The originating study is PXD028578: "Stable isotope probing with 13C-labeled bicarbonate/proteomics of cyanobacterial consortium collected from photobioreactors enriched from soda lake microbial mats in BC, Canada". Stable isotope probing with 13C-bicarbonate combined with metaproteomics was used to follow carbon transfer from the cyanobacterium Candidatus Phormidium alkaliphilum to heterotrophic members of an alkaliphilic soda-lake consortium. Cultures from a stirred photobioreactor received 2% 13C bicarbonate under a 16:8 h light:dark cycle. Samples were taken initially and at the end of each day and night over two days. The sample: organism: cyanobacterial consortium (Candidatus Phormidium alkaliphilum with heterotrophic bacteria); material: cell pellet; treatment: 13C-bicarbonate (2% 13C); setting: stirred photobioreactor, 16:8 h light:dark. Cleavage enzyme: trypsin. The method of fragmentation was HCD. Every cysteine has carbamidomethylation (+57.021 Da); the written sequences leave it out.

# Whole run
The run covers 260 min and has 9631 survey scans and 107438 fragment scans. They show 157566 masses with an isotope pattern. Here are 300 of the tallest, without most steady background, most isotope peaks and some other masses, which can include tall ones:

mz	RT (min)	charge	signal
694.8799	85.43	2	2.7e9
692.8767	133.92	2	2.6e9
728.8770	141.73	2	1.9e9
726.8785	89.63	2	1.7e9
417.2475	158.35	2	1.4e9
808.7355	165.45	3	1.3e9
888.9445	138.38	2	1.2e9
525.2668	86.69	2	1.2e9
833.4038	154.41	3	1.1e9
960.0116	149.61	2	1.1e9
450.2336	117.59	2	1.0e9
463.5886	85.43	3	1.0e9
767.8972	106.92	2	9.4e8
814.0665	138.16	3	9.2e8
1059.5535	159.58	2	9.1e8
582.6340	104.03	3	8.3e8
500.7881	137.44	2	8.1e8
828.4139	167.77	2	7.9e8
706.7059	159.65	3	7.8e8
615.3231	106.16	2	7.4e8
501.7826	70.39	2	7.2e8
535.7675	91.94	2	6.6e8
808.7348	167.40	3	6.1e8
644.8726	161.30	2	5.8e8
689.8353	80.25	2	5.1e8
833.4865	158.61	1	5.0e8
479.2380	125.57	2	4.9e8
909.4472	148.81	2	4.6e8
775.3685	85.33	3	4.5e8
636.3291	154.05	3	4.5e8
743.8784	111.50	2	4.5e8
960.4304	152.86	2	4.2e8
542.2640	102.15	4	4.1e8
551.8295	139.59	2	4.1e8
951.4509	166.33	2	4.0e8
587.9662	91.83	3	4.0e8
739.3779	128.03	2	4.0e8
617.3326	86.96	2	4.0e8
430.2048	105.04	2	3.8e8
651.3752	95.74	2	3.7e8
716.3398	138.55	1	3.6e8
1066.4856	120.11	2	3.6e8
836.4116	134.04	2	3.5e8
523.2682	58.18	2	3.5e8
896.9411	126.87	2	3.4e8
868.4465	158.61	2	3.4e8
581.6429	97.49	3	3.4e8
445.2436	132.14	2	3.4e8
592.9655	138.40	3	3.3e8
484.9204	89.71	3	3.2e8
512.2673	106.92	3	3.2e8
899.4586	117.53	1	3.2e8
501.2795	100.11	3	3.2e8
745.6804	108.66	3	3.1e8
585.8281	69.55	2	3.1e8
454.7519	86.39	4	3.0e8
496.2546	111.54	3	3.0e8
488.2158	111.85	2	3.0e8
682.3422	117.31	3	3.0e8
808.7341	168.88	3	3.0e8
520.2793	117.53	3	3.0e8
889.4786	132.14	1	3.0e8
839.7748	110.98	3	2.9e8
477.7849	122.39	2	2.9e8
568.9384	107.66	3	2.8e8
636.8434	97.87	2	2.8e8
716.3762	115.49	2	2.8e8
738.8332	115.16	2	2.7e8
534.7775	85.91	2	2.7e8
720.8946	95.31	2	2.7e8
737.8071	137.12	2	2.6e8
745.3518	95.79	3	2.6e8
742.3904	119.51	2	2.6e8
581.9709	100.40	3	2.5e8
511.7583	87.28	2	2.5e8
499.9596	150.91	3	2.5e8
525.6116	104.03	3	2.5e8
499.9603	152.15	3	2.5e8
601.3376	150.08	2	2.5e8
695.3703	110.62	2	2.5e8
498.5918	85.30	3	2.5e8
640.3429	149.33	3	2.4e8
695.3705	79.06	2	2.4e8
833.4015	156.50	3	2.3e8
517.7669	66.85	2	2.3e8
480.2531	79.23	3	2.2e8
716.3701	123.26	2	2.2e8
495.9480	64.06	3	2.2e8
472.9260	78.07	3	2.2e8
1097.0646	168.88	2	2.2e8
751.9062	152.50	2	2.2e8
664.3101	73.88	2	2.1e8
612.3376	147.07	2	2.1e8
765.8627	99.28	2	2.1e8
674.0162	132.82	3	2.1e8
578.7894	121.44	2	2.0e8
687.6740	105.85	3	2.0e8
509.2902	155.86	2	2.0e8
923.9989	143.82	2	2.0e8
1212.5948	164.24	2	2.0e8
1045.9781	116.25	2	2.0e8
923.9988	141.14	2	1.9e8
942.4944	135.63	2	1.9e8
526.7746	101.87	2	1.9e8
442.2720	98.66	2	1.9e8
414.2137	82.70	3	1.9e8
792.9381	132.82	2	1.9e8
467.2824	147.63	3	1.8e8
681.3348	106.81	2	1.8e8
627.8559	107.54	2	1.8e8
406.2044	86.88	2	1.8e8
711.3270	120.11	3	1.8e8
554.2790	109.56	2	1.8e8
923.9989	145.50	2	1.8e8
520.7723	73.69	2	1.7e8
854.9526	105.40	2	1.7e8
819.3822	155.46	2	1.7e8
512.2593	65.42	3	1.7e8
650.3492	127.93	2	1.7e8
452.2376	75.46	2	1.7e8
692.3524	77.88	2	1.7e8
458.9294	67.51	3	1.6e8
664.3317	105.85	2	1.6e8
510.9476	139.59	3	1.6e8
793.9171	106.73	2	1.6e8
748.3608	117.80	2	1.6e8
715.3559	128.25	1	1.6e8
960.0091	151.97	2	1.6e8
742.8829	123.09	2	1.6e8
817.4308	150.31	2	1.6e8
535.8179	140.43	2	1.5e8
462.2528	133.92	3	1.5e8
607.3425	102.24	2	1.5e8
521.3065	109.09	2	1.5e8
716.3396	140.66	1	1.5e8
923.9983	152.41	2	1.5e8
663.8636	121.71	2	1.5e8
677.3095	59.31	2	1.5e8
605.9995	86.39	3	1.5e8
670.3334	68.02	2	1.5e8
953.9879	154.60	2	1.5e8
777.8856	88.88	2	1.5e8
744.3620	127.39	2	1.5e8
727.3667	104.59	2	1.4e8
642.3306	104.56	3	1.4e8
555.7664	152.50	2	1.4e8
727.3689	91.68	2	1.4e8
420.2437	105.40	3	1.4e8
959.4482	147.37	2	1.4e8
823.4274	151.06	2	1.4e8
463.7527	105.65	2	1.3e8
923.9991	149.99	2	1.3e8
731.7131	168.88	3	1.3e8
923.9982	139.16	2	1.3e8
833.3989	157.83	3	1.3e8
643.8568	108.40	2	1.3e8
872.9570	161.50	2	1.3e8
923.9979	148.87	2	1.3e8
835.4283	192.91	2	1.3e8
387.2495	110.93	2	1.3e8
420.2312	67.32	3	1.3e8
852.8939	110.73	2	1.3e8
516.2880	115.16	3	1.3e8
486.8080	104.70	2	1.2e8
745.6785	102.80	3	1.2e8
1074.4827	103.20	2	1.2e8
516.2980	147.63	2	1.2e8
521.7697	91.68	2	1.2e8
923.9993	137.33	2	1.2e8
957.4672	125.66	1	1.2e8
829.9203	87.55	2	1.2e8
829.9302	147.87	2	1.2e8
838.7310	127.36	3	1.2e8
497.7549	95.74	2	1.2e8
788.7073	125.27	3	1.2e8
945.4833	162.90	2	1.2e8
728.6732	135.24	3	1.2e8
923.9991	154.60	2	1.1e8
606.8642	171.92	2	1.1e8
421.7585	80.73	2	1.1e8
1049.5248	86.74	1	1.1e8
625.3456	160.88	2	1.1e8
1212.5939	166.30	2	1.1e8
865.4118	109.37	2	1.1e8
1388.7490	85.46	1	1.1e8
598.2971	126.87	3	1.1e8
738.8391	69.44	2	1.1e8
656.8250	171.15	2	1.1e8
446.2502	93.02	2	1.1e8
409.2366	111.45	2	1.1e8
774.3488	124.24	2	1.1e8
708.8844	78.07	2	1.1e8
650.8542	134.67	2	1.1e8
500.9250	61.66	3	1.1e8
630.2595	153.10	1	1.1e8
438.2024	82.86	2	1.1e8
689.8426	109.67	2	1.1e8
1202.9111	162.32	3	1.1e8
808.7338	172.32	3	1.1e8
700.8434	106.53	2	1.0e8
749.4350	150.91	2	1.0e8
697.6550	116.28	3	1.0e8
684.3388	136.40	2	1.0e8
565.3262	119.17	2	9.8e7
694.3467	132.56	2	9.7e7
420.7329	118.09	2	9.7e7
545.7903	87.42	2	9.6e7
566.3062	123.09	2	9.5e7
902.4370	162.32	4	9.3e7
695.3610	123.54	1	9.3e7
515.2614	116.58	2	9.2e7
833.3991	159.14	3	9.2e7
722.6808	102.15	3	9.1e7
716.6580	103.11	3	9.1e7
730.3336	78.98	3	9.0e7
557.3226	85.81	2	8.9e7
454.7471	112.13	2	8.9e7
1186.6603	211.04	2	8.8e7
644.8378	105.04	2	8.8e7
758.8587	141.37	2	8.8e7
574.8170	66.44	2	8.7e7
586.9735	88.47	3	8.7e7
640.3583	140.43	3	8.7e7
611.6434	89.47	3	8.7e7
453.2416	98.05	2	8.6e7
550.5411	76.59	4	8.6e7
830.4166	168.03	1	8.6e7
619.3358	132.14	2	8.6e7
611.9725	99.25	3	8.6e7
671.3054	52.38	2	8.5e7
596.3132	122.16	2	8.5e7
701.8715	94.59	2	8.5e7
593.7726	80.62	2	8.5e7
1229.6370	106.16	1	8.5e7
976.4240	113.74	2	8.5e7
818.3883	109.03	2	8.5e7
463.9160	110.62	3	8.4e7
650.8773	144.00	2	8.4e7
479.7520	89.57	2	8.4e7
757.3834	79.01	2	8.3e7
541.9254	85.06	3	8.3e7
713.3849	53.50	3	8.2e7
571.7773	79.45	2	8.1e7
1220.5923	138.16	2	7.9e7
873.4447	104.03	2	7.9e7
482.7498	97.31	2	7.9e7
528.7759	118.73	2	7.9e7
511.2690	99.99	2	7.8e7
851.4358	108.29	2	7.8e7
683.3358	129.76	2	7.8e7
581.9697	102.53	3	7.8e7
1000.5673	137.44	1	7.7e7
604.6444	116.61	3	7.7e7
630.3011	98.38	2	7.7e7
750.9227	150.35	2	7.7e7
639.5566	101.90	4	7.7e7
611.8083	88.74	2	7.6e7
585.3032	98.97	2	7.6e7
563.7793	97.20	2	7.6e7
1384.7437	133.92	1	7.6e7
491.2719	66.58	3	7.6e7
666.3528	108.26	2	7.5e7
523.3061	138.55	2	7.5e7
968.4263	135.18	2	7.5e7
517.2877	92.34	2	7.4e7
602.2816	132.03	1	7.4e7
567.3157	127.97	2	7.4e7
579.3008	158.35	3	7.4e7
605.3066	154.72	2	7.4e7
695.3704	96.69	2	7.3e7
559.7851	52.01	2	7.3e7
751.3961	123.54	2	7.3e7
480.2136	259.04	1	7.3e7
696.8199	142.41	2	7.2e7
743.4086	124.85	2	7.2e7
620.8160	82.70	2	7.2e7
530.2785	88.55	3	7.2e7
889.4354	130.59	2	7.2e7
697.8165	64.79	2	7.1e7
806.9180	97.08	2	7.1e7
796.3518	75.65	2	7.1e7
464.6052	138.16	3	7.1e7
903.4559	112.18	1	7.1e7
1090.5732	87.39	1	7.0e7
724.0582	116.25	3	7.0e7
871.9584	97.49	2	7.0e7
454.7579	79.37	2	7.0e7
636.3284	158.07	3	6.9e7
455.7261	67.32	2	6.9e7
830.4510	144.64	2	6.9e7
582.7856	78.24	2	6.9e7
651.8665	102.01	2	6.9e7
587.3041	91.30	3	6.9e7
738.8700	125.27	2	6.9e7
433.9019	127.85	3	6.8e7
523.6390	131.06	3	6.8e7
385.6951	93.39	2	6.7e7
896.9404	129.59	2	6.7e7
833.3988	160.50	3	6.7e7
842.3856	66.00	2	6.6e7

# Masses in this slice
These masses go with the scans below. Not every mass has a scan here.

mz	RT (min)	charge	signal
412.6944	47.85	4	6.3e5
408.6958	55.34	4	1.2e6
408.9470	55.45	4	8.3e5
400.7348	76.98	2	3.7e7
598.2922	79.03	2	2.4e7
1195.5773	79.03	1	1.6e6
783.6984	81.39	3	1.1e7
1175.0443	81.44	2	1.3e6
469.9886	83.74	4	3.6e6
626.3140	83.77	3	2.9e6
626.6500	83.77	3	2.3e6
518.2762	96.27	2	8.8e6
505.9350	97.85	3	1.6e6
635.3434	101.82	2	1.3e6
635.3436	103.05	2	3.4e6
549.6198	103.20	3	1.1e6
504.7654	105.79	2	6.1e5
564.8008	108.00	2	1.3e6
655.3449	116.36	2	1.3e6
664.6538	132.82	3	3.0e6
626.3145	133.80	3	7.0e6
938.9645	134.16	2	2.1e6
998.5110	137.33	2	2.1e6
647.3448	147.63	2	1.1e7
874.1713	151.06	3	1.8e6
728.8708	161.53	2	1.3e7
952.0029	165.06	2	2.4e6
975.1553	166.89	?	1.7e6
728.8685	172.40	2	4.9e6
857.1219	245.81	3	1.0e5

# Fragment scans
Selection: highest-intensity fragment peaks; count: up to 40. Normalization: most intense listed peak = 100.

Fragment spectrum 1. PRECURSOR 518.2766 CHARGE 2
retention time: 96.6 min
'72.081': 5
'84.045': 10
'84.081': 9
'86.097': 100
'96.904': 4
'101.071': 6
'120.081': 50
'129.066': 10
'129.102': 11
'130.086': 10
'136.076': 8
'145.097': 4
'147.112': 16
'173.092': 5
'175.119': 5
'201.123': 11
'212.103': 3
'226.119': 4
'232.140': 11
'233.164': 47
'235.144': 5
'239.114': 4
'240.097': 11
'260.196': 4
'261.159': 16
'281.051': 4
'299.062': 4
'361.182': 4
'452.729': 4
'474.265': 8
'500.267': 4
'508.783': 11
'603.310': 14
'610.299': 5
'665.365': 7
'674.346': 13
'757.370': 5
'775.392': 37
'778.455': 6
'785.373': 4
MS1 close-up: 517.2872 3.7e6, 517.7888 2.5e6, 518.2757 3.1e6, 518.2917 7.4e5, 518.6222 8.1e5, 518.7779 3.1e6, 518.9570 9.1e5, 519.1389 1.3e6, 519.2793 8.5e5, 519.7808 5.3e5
Ions assigned: none
Suggested sequence: not identified

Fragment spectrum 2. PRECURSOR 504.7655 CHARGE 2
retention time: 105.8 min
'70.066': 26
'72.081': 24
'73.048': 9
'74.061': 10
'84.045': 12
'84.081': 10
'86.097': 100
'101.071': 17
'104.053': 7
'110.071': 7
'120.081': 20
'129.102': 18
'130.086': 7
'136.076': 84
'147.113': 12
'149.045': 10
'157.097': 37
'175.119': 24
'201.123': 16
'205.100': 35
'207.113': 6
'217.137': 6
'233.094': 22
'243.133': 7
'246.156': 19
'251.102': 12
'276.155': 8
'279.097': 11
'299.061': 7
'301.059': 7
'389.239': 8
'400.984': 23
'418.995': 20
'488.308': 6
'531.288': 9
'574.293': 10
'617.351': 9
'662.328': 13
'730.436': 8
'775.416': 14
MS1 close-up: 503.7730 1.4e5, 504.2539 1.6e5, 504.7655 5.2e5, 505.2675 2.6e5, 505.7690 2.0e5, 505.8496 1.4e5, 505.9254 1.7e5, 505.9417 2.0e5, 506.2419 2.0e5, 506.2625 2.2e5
Ions assigned: [(147.113, "y1"), (276.155, "y2"), (389.239, "y3"), (488.308, "y4"), (617.351, "y5"), (730.436, "y6"), (279.097, "b2"), (129.102, "y1-H2O"), (130.086, "y1-NH3"), (251.102, "a2"), (243.133, "int IE"), (72.081, "imm(V)"), (84.045, "imm(E-H2O)"), (84.081, "imm(K-NH3)"), (86.097, "imm(L/I)"), (136.076, "imm(Y)")]
Suggested sequence: YDIEVIEK
Confidence in the match: 95%
Lower-ranked matches: none found

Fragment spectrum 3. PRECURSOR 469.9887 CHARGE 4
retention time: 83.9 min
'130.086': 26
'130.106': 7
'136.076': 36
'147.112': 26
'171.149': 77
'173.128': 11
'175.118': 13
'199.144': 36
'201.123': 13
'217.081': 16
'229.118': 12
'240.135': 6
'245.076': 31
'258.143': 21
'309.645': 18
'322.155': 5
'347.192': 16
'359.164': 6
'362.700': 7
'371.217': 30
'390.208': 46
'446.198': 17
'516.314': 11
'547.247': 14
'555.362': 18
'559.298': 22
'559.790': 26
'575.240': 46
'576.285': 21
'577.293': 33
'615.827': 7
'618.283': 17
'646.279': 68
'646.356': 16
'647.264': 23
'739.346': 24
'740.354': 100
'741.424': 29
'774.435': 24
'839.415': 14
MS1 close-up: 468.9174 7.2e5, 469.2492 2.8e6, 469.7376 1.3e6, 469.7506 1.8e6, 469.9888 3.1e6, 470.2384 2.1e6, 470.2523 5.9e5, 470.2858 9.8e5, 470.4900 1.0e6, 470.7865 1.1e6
Ions assigned: [(147.112, "y1"), (347.192, "y3"), (774.435, "y7"), (615.827, "y11^2+"), (446.198, "b4"), (575.240, "b5"), (646.279, "b6"), (130.086, "y1-NH3"), (258.143, "y2-H2O"), (547.247, "a5"), (618.283, "a6"), (359.164, "int SRD")]
Suggested sequence: SSRDEALDEVKGEIAEK with an M+1 precursor
Confidence in the match: 90%
Lower-ranked matches: none found

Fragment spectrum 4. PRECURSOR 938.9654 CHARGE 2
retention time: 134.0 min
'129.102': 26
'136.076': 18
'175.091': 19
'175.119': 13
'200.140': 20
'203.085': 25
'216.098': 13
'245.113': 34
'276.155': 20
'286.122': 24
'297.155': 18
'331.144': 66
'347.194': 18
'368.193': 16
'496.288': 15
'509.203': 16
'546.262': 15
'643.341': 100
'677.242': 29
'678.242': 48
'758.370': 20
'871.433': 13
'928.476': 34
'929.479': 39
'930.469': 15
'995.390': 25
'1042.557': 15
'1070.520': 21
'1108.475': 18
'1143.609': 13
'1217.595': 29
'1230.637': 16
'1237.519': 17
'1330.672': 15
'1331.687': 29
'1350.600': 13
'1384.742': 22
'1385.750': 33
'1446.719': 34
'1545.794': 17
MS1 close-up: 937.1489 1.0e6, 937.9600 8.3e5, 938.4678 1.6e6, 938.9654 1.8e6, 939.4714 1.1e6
Ions assigned: [(276.155, "y2"), (871.433, "y8"), (1070.520, "y10"), (1217.595, "y11"), (1330.672, "y12"), (546.262, "b5"), (129.102, "y1-H2O"), (286.122, "b3-H2O"), (929.479, "precursor-H2O^2+")]
Suggested sequence: ATMLEIFAQNTGHSVEK with an M+1 precursor
Confidence in the match: 90%
Lower-ranked matches: none found

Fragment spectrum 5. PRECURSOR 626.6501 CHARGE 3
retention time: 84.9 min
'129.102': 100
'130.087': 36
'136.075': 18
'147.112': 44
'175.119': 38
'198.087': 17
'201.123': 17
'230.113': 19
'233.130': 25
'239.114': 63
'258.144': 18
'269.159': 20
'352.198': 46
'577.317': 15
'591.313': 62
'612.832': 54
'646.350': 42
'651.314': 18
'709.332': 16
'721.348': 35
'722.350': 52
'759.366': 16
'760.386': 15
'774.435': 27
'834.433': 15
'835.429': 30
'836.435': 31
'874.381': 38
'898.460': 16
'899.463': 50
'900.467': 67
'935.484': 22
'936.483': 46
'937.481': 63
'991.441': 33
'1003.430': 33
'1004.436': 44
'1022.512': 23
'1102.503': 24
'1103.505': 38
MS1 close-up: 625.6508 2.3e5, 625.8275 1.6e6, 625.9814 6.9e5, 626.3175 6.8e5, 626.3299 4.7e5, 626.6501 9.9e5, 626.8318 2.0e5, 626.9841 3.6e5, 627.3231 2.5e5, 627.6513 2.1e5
Ions assigned: [(147.112, "y1"), (646.350, "y6"), (774.435, "y7"), (759.366, "b7"), (874.381, "b8"), (1003.430, "b9"), (1102.503, "b10"), (129.102, "y1-H2O"), (130.087, "y1-NH3"), (258.144, "y2-H2O"), (1004.436, "b9 iso1"), (1103.505, "b10 iso1")]
Suggested sequence: SSRDEALDEVKGEIAEK with an M+2 precursor
Confidence in the match: 90%
Lower-ranked matches: none found

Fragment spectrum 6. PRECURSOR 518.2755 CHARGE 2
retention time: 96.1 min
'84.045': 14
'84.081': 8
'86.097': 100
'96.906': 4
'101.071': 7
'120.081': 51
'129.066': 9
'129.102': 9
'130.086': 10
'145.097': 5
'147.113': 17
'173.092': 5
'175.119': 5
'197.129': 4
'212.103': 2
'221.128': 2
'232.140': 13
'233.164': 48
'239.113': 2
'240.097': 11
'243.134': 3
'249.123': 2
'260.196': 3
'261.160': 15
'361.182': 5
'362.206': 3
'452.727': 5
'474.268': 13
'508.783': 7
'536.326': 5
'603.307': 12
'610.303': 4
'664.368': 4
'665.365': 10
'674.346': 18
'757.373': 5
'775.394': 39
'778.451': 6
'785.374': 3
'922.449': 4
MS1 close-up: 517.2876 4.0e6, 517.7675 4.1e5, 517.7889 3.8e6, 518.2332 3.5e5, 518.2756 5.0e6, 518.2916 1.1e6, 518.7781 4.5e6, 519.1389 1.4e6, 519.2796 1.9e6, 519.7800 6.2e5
Ions assigned: none
Suggested sequence: none found

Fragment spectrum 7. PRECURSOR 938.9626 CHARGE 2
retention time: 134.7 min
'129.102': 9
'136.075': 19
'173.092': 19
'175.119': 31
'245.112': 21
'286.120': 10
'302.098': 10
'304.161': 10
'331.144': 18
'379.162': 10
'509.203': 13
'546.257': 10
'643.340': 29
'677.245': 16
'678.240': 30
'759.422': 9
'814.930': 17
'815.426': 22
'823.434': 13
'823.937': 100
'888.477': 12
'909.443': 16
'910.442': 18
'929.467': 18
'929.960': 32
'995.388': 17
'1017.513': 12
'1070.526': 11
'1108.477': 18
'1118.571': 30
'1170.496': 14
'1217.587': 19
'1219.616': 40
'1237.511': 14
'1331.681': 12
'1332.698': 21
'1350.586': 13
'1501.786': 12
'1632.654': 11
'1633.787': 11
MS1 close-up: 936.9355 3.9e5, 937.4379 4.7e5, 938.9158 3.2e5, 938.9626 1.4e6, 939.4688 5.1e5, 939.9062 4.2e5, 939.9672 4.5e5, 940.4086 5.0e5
Ions assigned: [(1070.526, "y10"), (1217.587, "y11"), (173.092, "b2"), (546.257, "b5"), (129.102, "y1-H2O"), (286.120, "b3-H2O"), (929.467, "precursor-H2O^2+"), (929.960, "precursor-NH3^2+")]
Suggested sequence: ATMLEIFAQNTGHSVEK with an M+1 precursor
Confidence in the match: 80%
Lower-ranked matches: none found

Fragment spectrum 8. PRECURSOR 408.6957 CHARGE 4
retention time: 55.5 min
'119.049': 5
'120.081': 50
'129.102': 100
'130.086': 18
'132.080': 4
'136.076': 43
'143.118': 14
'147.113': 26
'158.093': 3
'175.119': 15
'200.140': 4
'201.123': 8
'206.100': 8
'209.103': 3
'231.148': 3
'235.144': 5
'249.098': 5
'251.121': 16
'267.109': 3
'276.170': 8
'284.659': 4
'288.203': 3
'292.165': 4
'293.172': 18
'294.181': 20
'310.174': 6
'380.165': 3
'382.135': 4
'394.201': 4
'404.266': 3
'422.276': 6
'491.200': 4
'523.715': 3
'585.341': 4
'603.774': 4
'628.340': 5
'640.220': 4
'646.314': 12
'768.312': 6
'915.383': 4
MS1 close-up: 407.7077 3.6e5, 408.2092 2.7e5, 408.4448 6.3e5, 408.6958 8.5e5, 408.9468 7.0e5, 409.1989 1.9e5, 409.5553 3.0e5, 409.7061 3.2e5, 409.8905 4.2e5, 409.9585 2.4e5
Ions assigned: [(147.113, "y1"), (294.181, "y2"), (422.276, "y3"), (585.341, "y4"), (293.172, "y4^2+"), (523.715, "b8^2+"), (129.102, "y1-H2O"), (130.086, "y1-NH3"), (276.170, "y2-H2O"), (404.266, "y3-H2O"), (284.659, "y4-NH3^2+"), (251.121, "a2"), (380.165, "a3"), (249.098, "int HE-H2O"), (267.109, "int HE"), (292.165, "int YK"), (382.135, "int HED"), (120.081, "imm(F)"), (136.076, "imm(Y)")]
Suggested sequence: MFEEKHEDYKFK with an M+1 precursor
Confidence in the match: 85%
Lower-ranked matches: none found

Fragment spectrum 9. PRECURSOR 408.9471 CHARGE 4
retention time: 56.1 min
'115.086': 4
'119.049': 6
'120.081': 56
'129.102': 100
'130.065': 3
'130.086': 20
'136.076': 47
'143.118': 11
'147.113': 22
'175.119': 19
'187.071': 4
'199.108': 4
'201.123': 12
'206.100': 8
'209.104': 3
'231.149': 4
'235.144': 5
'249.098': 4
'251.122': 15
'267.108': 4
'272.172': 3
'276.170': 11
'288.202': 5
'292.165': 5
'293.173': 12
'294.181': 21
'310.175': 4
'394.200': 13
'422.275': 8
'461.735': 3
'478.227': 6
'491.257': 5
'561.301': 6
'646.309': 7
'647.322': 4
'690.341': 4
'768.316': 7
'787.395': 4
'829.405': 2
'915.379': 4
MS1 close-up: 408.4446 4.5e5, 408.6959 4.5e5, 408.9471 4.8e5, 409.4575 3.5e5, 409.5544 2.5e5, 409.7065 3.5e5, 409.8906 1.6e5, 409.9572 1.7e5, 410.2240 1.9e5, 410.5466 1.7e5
Ions assigned: [(147.113, "y1"), (294.181, "y2"), (422.275, "y3"), (293.173, "y4^2+"), (829.405, "y6"), (129.102, "y1-H2O"), (130.086, "y1-NH3"), (276.170, "y2-H2O"), (251.122, "a2"), (249.098, "int HE-H2O"), (267.108, "int HE"), (292.165, "int YK"), (120.081, "imm(F)"), (136.076, "imm(Y)")]
Suggested sequence: MFEEKHEDYKFK with an M+2 precursor
Confidence in the match: 90%
Lower-ranked matches: none found

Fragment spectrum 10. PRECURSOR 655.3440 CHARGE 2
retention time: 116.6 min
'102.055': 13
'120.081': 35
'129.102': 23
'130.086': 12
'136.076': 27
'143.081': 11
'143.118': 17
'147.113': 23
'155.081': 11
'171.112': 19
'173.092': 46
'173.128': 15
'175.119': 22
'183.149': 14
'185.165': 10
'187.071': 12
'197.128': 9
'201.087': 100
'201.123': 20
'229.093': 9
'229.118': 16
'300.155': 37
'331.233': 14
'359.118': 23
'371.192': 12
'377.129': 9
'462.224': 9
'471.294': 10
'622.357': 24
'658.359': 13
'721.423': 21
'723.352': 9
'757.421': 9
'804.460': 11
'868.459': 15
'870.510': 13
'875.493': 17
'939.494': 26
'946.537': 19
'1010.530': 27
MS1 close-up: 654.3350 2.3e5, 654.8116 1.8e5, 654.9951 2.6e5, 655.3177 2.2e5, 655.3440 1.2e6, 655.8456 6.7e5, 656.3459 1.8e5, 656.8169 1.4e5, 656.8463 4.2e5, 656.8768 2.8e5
Ions assigned: [(147.113, "y1"), (331.233, "y3"), (622.357, "y5"), (721.423, "y6"), (868.459, "y7"), (939.494, "y8"), (1010.530, "y9"), (201.087, "b2"), (300.155, "b3"), (371.192, "b4"), (129.102, "y1-H2O"), (130.086, "y1-NH3"), (804.460, "y7-CH4SO"), (875.493, "y8-CH4SO"), (946.537, "y9-CH4SO"), (173.092, "a2"), (143.081, "int AA"), (143.118, "int VA-CO"), (171.112, "int VA"), (201.123, "int EV-CO"), (229.118, "int EV"), (102.055, "imm(E)"), (136.076, "imm(Y)")]
Suggested sequence: AEVAAM(ox)VYQALK
Confidence in the match: 99%
Lower-ranked matches: none found

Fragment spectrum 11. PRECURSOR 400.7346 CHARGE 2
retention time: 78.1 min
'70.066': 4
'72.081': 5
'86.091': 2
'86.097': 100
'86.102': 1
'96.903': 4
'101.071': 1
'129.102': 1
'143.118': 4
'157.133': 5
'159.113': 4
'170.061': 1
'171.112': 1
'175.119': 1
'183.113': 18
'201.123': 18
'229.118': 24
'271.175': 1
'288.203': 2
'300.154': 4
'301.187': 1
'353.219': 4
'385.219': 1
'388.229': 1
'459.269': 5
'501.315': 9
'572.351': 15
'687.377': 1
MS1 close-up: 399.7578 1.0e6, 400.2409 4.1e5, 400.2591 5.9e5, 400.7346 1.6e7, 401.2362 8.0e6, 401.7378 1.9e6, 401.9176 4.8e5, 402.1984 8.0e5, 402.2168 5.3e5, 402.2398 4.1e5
Ions assigned: [(175.119, "y1"), (388.229, "y3"), (501.315, "y4"), (572.351, "y5"), (687.377, "y6"), (229.118, "b2"), (300.154, "b3"), (201.123, "a2"), (72.081, "imm(V)"), (86.097, "imm(L/I)")]
Suggested sequence: LDALNVR
Confidence in the match: 55%
Lower-ranked matches: LDAAAIAR (40%)

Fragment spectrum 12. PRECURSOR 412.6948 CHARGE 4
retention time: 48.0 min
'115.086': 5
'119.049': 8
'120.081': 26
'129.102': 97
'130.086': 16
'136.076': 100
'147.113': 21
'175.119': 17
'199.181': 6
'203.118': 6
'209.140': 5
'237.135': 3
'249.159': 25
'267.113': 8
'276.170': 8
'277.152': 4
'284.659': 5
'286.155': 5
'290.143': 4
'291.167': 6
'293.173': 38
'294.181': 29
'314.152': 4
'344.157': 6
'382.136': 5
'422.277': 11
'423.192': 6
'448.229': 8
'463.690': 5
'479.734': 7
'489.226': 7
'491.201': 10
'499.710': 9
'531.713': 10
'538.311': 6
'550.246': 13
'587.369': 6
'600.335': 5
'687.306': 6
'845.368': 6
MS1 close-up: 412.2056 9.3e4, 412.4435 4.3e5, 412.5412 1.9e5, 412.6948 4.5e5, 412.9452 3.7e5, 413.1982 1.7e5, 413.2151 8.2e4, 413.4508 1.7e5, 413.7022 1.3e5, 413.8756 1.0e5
Ions assigned: [(147.113, "y1"), (294.181, "y2"), (422.277, "y3"), (293.173, "y4^2+"), (531.713, "b8^2+"), (129.102, "y1-H2O"), (130.086, "y1-NH3"), (276.170, "y2-H2O"), (277.152, "y2-NH3"), (284.659, "y4-NH3^2+"), (267.113, "a2"), (382.136, "int HED"), (120.081, "imm(F)"), (136.076, "imm(Y)")]
Suggested sequence: M(ox)FEEKHEDYKFK with an M+1 precursor
Confidence in the match: 80%
Lower-ranked matches: none found

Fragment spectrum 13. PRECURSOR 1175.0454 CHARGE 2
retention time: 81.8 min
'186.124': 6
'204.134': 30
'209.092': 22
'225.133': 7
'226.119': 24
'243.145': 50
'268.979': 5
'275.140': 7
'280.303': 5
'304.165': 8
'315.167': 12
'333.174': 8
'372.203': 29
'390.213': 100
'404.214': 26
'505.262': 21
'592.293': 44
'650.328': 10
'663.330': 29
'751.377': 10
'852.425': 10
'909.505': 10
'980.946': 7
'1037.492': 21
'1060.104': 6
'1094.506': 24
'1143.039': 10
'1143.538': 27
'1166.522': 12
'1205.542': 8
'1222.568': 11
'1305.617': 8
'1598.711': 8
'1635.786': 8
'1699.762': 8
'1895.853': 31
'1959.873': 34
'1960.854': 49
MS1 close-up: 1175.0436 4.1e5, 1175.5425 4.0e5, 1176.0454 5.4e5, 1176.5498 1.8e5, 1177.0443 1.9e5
Ions assigned: [(204.134, "y2"), (333.174, "y3"), (404.214, "y4"), (505.262, "y5"), (592.293, "y6"), (663.330, "y7"), (1037.492, "y10"), (1094.506, "y11"), (1222.568, "y12"), (1598.711, "y15"), (1699.762, "y16"), (1959.873, "y18"), (243.145, "b2"), (390.213, "b3"), (650.328, "b5"), (751.377, "b6"), (852.425, "b7"), (186.124, "y2-H2O"), (315.167, "y3-H2O"), (1205.542, "y12-NH3"), (225.133, "b2-H2O"), (226.119, "b2-NH3"), (372.203, "b3-H2O"), (1143.039, "precursor-CH4SO^2+"), (1166.522, "precursor-NH3^2+")]
Suggested sequence: NKFPYTTQM(ox)QGPNYASTAEGK
Confidence in the match: 99%
Lower-ranked matches: none found

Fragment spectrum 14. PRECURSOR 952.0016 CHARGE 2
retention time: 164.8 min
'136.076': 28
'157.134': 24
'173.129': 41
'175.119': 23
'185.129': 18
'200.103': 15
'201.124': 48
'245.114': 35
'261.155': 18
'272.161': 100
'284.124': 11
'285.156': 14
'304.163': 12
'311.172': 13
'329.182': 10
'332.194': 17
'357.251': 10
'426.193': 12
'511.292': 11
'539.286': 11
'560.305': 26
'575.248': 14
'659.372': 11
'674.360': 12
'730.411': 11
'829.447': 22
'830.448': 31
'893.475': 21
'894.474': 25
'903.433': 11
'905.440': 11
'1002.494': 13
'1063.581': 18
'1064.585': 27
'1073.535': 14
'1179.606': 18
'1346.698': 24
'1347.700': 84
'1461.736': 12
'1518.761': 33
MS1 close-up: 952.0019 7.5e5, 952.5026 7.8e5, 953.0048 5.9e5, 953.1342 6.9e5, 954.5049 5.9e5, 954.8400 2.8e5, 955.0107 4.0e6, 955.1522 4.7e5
Ions assigned: [(261.155, "y2"), (332.194, "y3"), (560.305, "y5"), (659.372, "y6"), (730.411, "y7"), (893.475, "y8"), (1063.581, "y10"), (1346.698, "y13"), (1461.736, "y14"), (201.124, "b2"), (272.161, "b3"), (539.286, "b6-H2O"), (173.129, "a2"), (157.134, "int IA-CO"), (185.129, "int IA"), (284.124, "int N(deam)PA"), (136.076, "imm(Y)")]
Suggested sequence: SIAIGN(deam)PADGIYAVDIANK
Confidence in the match: 70%
Lower-ranked matches: SIAIGNPADGIYAVDIANK with an M+1 precursor (20%)

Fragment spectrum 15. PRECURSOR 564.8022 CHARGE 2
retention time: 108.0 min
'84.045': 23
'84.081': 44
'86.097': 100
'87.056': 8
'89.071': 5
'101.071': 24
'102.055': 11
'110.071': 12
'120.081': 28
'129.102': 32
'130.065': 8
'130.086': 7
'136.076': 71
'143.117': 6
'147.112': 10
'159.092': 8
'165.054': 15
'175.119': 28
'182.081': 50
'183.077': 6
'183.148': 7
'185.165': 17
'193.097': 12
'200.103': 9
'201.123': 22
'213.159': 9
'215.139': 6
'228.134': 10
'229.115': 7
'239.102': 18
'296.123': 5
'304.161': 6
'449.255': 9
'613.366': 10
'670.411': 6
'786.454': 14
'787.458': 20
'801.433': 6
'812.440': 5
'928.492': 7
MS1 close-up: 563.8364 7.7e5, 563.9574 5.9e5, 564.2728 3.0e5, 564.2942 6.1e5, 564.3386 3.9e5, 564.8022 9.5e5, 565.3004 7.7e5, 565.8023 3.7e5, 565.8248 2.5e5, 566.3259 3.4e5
Ions assigned: [(182.081, "y1"), (239.102, "y2"), (296.123, "y3"), (670.411, "b6"), (84.081, "imm(K-NH3)"), (86.097, "imm(L/I)"), (136.076, "imm(Y)")]
Suggested sequence: KIIVDTYGGY
Confidence in the match: 80%
Lower-ranked matches: none found

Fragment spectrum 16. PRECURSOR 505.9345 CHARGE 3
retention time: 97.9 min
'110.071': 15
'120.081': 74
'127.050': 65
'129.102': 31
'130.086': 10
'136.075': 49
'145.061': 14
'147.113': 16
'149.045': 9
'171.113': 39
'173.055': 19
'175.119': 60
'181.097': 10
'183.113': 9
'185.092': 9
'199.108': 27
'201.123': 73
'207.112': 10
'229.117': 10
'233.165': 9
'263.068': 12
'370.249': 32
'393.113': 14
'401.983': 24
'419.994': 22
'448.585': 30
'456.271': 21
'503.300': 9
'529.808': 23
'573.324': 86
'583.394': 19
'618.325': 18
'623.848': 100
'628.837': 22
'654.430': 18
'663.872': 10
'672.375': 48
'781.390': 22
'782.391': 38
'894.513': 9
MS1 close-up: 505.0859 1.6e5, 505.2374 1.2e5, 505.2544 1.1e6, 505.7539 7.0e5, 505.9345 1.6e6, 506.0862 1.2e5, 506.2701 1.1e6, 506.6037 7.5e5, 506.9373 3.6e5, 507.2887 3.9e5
Ions assigned: [(175.119, "y1"), (583.394, "y5"), (370.249, "y6^2+"), (456.271, "y8^2+"), (529.808, "y9^2+"), (573.324, "y10^2+"), (623.848, "y11^2+"), (672.375, "y12^2+"), (448.585, "y12^3+"), (173.055, "b2"), (894.513, "y8-NH3"), (145.061, "a2"), (171.113, "int PT-CO"), (181.097, "int PT-H2O"), (199.108, "int PT"), (120.081, "imm(F)")]
Suggested sequence: GDPTSFGDRPVLVR
Confidence in the match: 99%
Lower-ranked matches: none found

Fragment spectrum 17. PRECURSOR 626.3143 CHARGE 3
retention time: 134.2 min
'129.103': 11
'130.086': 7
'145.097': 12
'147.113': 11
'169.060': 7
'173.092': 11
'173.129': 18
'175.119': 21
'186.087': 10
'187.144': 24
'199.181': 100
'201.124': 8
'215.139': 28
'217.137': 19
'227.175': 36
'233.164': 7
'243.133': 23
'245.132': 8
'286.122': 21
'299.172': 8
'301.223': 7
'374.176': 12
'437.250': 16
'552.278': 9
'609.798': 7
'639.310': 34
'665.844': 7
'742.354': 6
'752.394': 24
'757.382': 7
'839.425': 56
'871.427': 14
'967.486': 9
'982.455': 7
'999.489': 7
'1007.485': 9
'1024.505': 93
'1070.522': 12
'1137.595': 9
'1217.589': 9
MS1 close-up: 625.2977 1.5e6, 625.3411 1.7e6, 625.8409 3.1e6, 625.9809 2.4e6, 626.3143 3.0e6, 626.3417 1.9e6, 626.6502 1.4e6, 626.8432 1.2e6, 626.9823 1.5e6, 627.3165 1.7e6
Ions assigned: [(147.113, "y1"), (757.382, "y7"), (871.427, "y8"), (999.489, "y9"), (1070.522, "y10"), (1217.589, "y11"), (665.844, "y12^2+"), (173.092, "b2"), (129.103, "y1-H2O"), (130.086, "y1-NH3"), (639.310, "y6-NH3"), (982.455, "y9-NH3"), (286.122, "b3-H2O"), (742.354, "b14-H2O^2+"), (145.097, "a2"), (374.176, "int MLE")]
Suggested sequence: ATMLEIFAQNTGHSVEK with an M+1 precursor
Confidence in the match: 99%
Lower-ranked matches: none found

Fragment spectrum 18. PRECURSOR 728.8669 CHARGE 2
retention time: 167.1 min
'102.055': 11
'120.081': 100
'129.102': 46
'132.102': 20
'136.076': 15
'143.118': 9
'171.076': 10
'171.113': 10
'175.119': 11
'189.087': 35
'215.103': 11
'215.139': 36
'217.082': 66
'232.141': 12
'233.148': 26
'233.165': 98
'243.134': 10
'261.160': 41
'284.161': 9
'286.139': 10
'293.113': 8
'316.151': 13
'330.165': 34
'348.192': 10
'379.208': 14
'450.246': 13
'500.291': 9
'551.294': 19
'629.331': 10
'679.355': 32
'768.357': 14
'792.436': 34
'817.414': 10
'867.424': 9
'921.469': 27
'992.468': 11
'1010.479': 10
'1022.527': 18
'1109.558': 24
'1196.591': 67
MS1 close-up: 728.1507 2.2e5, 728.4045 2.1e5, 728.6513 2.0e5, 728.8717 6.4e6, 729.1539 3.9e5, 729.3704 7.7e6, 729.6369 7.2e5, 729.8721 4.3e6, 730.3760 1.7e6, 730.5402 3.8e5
Ions assigned: [(132.102, "y1"), (233.148, "y2"), (243.134, "b2"), (1010.479, "b8"), (1109.558, "b9"), (330.165, "y3-H2O"), (1196.591, "y10-H2O"), (500.291, "b4-H2O"), (629.331, "b5-H2O"), (992.468, "b8-H2O"), (102.055, "a1"), (215.139, "a2"), (286.139, "int AVD"), (316.151, "int VDT"), (120.081, "imm(F)"), (136.076, "imm(Y)")]
Suggested sequence: EIKFEYEAVDTL
Confidence in the match: 90%
Lower-ranked matches: none found
Apparently also in the isolation window: FLSSTEIQTAFGR/2 at m/z 728.87, with y1 175.119, y2 232.141, b2 261.160, b3 348.192, y3 379.208, y4 450.246, y5 551.294, y6 679.355, y7 792.436, y9 1022.527

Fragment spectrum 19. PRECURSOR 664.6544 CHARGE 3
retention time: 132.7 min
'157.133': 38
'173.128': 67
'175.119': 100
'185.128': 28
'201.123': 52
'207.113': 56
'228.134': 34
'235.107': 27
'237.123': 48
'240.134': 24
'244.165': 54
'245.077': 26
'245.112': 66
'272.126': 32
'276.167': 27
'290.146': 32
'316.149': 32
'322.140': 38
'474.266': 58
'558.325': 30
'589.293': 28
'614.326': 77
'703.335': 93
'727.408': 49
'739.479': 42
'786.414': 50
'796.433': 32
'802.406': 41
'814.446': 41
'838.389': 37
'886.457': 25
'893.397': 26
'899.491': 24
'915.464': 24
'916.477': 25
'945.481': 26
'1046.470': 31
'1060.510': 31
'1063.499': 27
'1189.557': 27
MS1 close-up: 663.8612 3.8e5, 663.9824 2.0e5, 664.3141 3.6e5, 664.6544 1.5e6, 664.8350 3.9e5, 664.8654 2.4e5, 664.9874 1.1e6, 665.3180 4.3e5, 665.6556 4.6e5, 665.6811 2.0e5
Ions assigned: [(175.119, "y1"), (290.146, "y2"), (474.266, "y4"), (589.293, "y5"), (703.335, "y6"), (802.406, "y7"), (1046.470, "y9"), (614.326, "b5"), (727.408, "b6"), (814.446, "b7"), (945.481, "b8"), (1060.510, "b9"), (1189.557, "b10"), (796.433, "b7-H2O"), (157.133, "int AI-CO"), (173.128, "int IS-CO"), (185.128, "int AI"), (201.123, "int IS"), (228.134, "int NL"), (245.077, "int DE")]
Suggested sequence: RNLTEISMDEVNDAIDR with an M+1 precursor
Confidence in the match: 90%
Lower-ranked matches: none found

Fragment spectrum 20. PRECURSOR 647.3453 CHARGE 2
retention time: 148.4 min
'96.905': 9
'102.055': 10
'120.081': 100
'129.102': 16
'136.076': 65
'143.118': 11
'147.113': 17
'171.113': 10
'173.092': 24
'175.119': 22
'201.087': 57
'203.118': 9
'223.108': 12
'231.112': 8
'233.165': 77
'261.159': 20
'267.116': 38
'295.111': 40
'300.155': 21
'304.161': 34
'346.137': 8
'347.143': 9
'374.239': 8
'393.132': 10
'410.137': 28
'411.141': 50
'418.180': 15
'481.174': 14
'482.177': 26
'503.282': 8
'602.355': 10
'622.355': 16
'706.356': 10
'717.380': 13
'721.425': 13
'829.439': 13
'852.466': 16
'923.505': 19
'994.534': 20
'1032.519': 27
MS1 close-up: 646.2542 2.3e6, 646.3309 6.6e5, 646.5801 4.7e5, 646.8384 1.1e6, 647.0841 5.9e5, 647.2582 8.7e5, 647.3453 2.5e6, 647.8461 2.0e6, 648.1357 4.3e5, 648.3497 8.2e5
Compared with scan 10, this peptide measures about 16.00 Da lighter. Recurring here: scan 10's b2, b3, y1, y5 and y6. Shifted by that mass: scan 10's y7 to 852.466, y8 to 923.505, y9 to 994.534.
Ions assigned: [(147.113, "y1"), (622.355, "y5"), (721.425, "y6"), (852.466, "y7"), (923.505, "y8"), (994.534, "y9"), (201.087, "b2"), (300.155, "b3"), (129.102, "y1-H2O"), (173.092, "a2"), (102.055, "imm(E)"), (136.076, "imm(Y)")]
Suggested sequence: AEVAAMVYQALK
Confidence in the match: 99%
Lower-ranked matches: none found

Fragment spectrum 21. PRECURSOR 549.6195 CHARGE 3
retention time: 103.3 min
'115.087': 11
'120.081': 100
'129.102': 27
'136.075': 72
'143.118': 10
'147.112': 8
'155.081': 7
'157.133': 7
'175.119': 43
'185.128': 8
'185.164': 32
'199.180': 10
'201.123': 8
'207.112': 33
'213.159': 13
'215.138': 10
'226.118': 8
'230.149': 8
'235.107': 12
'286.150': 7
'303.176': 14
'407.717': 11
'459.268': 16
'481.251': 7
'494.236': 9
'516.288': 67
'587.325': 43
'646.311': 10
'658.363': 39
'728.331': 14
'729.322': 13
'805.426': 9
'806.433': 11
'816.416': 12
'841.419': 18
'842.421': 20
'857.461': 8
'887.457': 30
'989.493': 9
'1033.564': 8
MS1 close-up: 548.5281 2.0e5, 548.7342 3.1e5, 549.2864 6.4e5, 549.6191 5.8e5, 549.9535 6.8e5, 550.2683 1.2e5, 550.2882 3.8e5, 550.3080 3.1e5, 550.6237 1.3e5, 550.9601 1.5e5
Ions assigned: [(175.119, "y1"), (303.176, "y2"), (459.268, "y4"), (516.288, "y5"), (587.325, "y6"), (658.363, "y7"), (805.426, "y8"), (235.107, "b2"), (728.331, "b6"), (841.419, "b7"), (286.150, "y2-NH3"), (207.112, "a2"), (494.236, "int IEHN"), (120.081, "imm(F)"), (136.075, "imm(Y)"), (806.433, "y8 iso1"), (842.421, "b7 iso1")]
Suggested sequence: AYIEHNLFAAGGVQR with an M+1 precursor
Confidence in the match: 99%
Lower-ranked matches: none found

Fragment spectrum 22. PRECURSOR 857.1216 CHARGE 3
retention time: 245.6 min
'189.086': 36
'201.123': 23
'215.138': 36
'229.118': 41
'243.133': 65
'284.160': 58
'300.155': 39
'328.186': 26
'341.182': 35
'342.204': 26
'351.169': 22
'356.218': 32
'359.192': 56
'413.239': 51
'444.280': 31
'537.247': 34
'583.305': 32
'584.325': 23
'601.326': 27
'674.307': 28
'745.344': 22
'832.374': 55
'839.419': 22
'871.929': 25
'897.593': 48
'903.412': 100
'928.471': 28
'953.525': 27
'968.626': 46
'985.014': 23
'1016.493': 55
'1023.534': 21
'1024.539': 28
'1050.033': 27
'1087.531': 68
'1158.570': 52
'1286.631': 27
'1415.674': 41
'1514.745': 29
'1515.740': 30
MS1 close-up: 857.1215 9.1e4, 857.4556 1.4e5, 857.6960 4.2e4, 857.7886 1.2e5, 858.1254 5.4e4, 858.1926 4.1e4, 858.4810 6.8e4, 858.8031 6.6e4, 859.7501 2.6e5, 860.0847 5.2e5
Ions assigned: [(351.169, "y3"), (537.247, "y4"), (674.307, "y5"), (745.344, "y6"), (832.374, "y7"), (903.412, "y8"), (1016.493, "y9"), (1087.531, "y10"), (1158.570, "y11"), (1286.631, "y12"), (1415.674, "y13"), (1514.745, "y14"), (871.929, "y16^2+"), (928.471, "y17^2+"), (985.014, "y18^2+"), (189.086, "b2"), (359.192, "b4"), (839.419, "y8-CH4SO"), (1023.534, "y10-CH4SO"), (284.160, "b3-H2O"), (341.182, "b4-H2O"), (583.305, "b6-H2O"), (201.123, "int EV-CO"), (215.138, "int TL"), (229.118, "int EV"), (243.133, "int LE"), (300.155, "int GLE"), (328.186, "int EVV"), (342.204, "int IEV"), (356.218, "int LEI"), (413.239, "int LGLE"), (1515.740, "y14 iso1")]
Suggested sequence: STLGLEIIEVVEQAAIASAHWM(ox)GK
Confidence in the match: 99%
Lower-ranked matches: none found

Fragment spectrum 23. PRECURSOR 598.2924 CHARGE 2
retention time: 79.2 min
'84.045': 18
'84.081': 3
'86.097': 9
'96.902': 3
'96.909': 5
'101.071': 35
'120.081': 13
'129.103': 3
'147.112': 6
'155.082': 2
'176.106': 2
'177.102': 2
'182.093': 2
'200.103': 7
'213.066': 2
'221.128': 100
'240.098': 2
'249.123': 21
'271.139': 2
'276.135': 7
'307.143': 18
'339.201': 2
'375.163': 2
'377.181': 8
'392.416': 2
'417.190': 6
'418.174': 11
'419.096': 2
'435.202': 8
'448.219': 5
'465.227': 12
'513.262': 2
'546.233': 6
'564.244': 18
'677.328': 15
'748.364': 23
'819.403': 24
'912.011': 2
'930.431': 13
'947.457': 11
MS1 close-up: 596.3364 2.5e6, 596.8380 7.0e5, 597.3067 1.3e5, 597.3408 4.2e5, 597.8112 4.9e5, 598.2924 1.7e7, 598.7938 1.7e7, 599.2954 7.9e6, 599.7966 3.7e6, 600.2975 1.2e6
Ions assigned: [(147.112, "y1"), (307.143, "y2"), (435.202, "y3"), (564.244, "y4"), (677.328, "y5"), (748.364, "y6"), (819.403, "y7"), (947.457, "y8"), (249.123, "b2"), (377.181, "b3"), (448.219, "b4"), (129.103, "y1-H2O"), (417.190, "y3-H2O"), (418.174, "y3-NH3"), (546.233, "y4-H2O"), (930.431, "y8-NH3"), (465.227, "y8-H2O^2+"), (221.128, "a2"), (200.103, "int QA"), (271.139, "int QAA"), (276.135, "int FQ"), (84.045, "imm(E-H2O)"), (84.081, "imm(K-NH3)"), (86.097, "imm(L/I)"), (101.071, "imm(Q)"), (120.081, "imm(F)")]
Suggested sequence: TFQAALEQCK
Confidence in the match: 99%
Lower-ranked matches: none found

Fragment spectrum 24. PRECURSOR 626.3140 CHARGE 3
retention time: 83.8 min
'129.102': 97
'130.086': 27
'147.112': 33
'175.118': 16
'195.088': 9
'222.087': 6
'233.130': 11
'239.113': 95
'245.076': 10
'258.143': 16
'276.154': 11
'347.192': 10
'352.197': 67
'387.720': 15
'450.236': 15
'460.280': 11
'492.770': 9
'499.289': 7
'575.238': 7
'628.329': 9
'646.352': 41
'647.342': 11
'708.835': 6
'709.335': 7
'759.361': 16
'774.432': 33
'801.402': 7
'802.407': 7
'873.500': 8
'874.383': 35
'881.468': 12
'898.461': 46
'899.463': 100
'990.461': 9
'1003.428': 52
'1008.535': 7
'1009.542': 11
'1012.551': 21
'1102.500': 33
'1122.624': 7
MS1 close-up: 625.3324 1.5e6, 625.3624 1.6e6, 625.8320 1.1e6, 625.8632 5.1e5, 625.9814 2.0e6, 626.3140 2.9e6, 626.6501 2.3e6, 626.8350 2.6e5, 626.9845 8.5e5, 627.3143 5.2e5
Ions assigned: [(147.112, "y1"), (276.154, "y2"), (347.192, "y3"), (460.280, "y4"), (774.432, "y7"), (387.720, "y7^2+"), (873.500, "y8"), (575.238, "b5"), (759.361, "b7"), (874.383, "b8"), (1003.428, "b9"), (1102.500, "b10"), (708.835, "b13^2+"), (129.102, "y1-H2O"), (130.086, "y1-NH3"), (258.143, "y2-H2O"), (628.329, "y6-H2O"), (492.770, "y9-H2O^2+"), (709.335, "b13^2+ iso1")]
Suggested sequence: SSRDEALDEVKGEIAEK with an M+1 precursor
Confidence in the match: 99%
Lower-ranked matches: none found

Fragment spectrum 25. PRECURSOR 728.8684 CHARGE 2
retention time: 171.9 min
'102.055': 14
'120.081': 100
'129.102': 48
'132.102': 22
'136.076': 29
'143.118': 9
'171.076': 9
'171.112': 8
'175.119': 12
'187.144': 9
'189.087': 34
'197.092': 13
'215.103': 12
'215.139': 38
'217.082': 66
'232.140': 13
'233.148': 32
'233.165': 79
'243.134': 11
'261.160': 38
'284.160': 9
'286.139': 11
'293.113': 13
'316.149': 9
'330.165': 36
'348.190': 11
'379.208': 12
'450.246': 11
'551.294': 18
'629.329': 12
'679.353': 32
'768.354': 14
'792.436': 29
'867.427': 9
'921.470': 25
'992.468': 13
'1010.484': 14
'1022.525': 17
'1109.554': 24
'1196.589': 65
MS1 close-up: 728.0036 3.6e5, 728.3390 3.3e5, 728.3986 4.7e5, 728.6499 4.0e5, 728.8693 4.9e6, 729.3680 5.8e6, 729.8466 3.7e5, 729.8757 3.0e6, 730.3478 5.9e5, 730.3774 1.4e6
Ions assigned: [(175.119, "y1"), (232.140, "y2"), (379.208, "y3"), (450.246, "y4"), (551.294, "y5"), (679.353, "y6"), (792.436, "y7"), (921.470, "y8"), (1022.525, "y9"), (1109.554, "y10"), (1196.589, "y11"), (261.160, "b2"), (348.190, "b3"), (233.165, "a2"), (171.076, "int ST-H2O"), (189.087, "int ST"), (215.139, "int EI-CO"), (243.134, "int EI"), (102.055, "imm(E)"), (120.081, "imm(F)")]
Suggested sequence: FLSSTEIQTAFGR
Confidence in the match: 90%
Lower-ranked matches: none found

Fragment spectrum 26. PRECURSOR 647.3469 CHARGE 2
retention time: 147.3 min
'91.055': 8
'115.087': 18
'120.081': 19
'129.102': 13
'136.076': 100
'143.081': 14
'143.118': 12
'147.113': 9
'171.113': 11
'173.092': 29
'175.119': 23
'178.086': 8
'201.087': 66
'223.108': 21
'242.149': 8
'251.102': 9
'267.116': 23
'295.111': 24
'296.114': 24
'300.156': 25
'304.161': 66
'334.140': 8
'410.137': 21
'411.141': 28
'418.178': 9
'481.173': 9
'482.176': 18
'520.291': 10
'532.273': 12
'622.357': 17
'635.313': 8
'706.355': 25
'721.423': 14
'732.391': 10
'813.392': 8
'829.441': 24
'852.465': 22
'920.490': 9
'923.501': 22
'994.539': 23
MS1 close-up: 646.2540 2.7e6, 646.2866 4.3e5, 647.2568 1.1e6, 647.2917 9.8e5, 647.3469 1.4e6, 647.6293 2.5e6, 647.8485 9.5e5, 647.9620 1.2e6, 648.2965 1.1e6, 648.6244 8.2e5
Same precursor as scan 20. Shared peaks include that scan's b2, b3, y1, y5, y6, y7, y8 and y9.
Ions assigned: [(147.113, "y1"), (622.357, "y5"), (721.423, "y6"), (852.465, "y7"), (923.501, "y8"), (994.539, "y9"), (201.087, "b2"), (300.156, "b3"), (129.102, "y1-H2O"), (173.092, "a2"), (242.149, "int VAA"), (136.076, "imm(Y)")]
Suggested sequence: AEVAAMVYQALK
Confidence in the match: 99%
Lower-ranked matches: none found

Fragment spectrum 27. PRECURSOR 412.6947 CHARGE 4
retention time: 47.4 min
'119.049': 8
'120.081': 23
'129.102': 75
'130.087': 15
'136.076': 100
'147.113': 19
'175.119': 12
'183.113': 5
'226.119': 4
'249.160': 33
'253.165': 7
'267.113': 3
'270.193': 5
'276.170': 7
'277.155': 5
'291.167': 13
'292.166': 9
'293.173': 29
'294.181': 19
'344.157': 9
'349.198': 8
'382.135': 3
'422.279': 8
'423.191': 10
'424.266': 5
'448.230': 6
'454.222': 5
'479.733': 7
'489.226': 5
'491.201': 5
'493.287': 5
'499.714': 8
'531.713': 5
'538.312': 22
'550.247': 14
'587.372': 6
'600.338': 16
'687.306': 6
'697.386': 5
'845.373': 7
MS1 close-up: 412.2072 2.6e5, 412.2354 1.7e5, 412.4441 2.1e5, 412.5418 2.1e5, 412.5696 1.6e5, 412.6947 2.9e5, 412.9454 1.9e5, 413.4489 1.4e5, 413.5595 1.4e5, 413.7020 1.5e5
Ions assigned: [(147.113, "y1"), (294.181, "y2"), (422.279, "y3"), (293.173, "y4^2+"), (531.713, "b8^2+"), (129.102, "y1-H2O"), (130.087, "y1-NH3"), (276.170, "y2-H2O"), (277.155, "y2-NH3"), (267.113, "a2"), (292.166, "int YK"), (382.135, "int HED"), (120.081, "imm(F)"), (136.076, "imm(Y)")]
Suggested sequence: M(ox)FEEKHEDYKFK with an M+1 precursor
Confidence in the match: 80%
Lower-ranked matches: none found

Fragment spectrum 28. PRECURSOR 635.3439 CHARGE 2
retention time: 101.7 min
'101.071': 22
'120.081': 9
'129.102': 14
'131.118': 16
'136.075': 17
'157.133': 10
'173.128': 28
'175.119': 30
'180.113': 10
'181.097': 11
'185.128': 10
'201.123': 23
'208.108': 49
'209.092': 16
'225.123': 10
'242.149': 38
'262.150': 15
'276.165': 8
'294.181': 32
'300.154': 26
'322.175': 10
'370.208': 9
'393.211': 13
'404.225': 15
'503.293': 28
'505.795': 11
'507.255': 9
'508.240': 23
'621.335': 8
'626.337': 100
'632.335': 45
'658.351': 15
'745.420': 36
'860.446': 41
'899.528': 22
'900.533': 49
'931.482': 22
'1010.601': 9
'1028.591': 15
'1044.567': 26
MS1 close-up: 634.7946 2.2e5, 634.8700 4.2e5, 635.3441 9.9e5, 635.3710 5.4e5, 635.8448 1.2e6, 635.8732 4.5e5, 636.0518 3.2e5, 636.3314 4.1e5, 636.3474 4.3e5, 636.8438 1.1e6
Ions assigned: [(175.119, "y1"), (276.165, "y2"), (404.225, "y3"), (503.293, "y4"), (632.335, "y5"), (745.420, "y6"), (860.446, "y7"), (931.482, "y8"), (1044.567, "y9"), (208.108, "b2-H2O"), (209.092, "b2-NH3"), (322.175, "b3-NH3"), (393.211, "b4-NH3"), (507.255, "b5-H2O"), (508.240, "b5-NH3"), (101.071, "a1"), (626.337, "precursor-H2O^2+"), (157.133, "int LA-CO"), (185.128, "int LA"), (300.154, "int LAD")]
Suggested sequence: QPLADIEVQTR
Confidence in the match: 99%
Lower-ranked matches: none found

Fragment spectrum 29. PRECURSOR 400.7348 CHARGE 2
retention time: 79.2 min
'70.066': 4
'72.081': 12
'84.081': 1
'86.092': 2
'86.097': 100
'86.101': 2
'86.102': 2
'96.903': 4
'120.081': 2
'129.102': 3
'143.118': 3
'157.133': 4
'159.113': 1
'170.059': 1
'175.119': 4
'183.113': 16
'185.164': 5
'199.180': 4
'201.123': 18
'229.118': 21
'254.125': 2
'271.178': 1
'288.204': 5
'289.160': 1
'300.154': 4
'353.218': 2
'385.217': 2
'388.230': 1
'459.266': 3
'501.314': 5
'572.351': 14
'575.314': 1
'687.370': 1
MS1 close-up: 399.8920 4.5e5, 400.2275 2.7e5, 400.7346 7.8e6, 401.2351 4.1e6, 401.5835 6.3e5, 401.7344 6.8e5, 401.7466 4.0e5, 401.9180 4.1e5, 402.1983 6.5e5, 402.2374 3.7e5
Ions assigned: [(175.119, "y1"), (388.230, "y3"), (501.314, "y4"), (572.351, "y5"), (687.370, "y6"), (229.118, "b2"), (300.154, "b3"), (201.123, "a2"), (72.081, "imm(V)"), (86.097, "imm(L/I)")]
Suggested sequence: LDALNVR
Confidence in the match: 55%
Lower-ranked matches: LDAAAIAR (40%)

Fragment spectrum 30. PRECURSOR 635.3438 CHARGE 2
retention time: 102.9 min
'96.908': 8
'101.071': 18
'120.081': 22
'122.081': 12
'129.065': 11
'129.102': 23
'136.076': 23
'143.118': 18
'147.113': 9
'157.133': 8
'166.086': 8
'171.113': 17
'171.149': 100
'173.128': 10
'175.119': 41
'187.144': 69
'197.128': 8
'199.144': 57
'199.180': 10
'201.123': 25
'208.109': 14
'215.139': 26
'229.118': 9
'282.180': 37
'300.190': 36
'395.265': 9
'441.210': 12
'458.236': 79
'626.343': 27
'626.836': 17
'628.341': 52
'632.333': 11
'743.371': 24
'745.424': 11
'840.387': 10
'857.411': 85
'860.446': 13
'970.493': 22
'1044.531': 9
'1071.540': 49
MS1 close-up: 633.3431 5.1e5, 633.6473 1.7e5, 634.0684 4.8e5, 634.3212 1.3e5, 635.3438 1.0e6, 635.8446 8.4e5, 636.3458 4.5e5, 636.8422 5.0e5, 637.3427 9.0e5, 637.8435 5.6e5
The same precursor as scan 28. Recurring here: scan 28's y1, y5, y6 and y7.
Ions assigned: [(175.119, "y1"), (632.333, "y5"), (745.424, "y6"), (860.446, "y7"), (208.109, "b2-H2O"), (101.071, "a1"), (626.343, "precursor-H2O^2+"), (626.836, "precursor-NH3^2+")]
Suggested sequence: QPLADIEVQTR
Confidence in the match: 90%
Lower-ranked matches: none found

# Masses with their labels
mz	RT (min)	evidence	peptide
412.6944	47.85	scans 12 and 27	M(ox)FEEKHEDYKFK with an M+1 precursor (uncertain)
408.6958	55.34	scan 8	MFEEKHEDYKFK with an M+1 precursor
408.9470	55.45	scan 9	MFEEKHEDYKFK with an M+2 precursor
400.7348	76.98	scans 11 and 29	LDALNVR (uncertain)
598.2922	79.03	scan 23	TFQAALEQCK
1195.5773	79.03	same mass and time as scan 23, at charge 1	TFQAALEQCK
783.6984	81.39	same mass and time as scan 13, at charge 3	NKFPYTTQM(ox)QGPNYASTAEGK
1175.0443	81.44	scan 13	NKFPYTTQM(ox)QGPNYASTAEGK
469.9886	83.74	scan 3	SSRDEALDEVKGEIAEK with an M+1 precursor
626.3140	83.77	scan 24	SSRDEALDEVKGEIAEK with an M+1 precursor
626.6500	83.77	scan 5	SSRDEALDEVKGEIAEK with an M+2 precursor
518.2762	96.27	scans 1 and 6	unknown
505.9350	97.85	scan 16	GDPTSFGDRPVLVR
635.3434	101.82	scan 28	QPLADIEVQTR
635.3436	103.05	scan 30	QPLADIEVQTR
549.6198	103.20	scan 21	AYIEHNLFAAGGVQR with an M+1 precursor
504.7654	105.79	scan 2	YDIEVIEK
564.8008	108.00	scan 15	KIIVDTYGGY (uncertain)
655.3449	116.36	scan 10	AEVAAM(ox)VYQALK
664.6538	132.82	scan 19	RNLTEISMDEVNDAIDR with an M+1 precursor
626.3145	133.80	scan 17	ATMLEIFAQNTGHSVEK with an M+1 precursor
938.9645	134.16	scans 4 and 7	ATMLEIFAQNTGHSVEK with an M+1 precursor
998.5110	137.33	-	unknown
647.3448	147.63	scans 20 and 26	AEVAAMVYQALK
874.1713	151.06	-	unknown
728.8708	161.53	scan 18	EIKFEYEAVDTL
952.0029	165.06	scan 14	SIAIGN(deam)PADGIYAVDIANK (uncertain)
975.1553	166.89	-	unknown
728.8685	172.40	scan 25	FLSSTEIQTAFGR
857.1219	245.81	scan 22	STLGLEIIEVVEQAAIASAHWM(ox)GK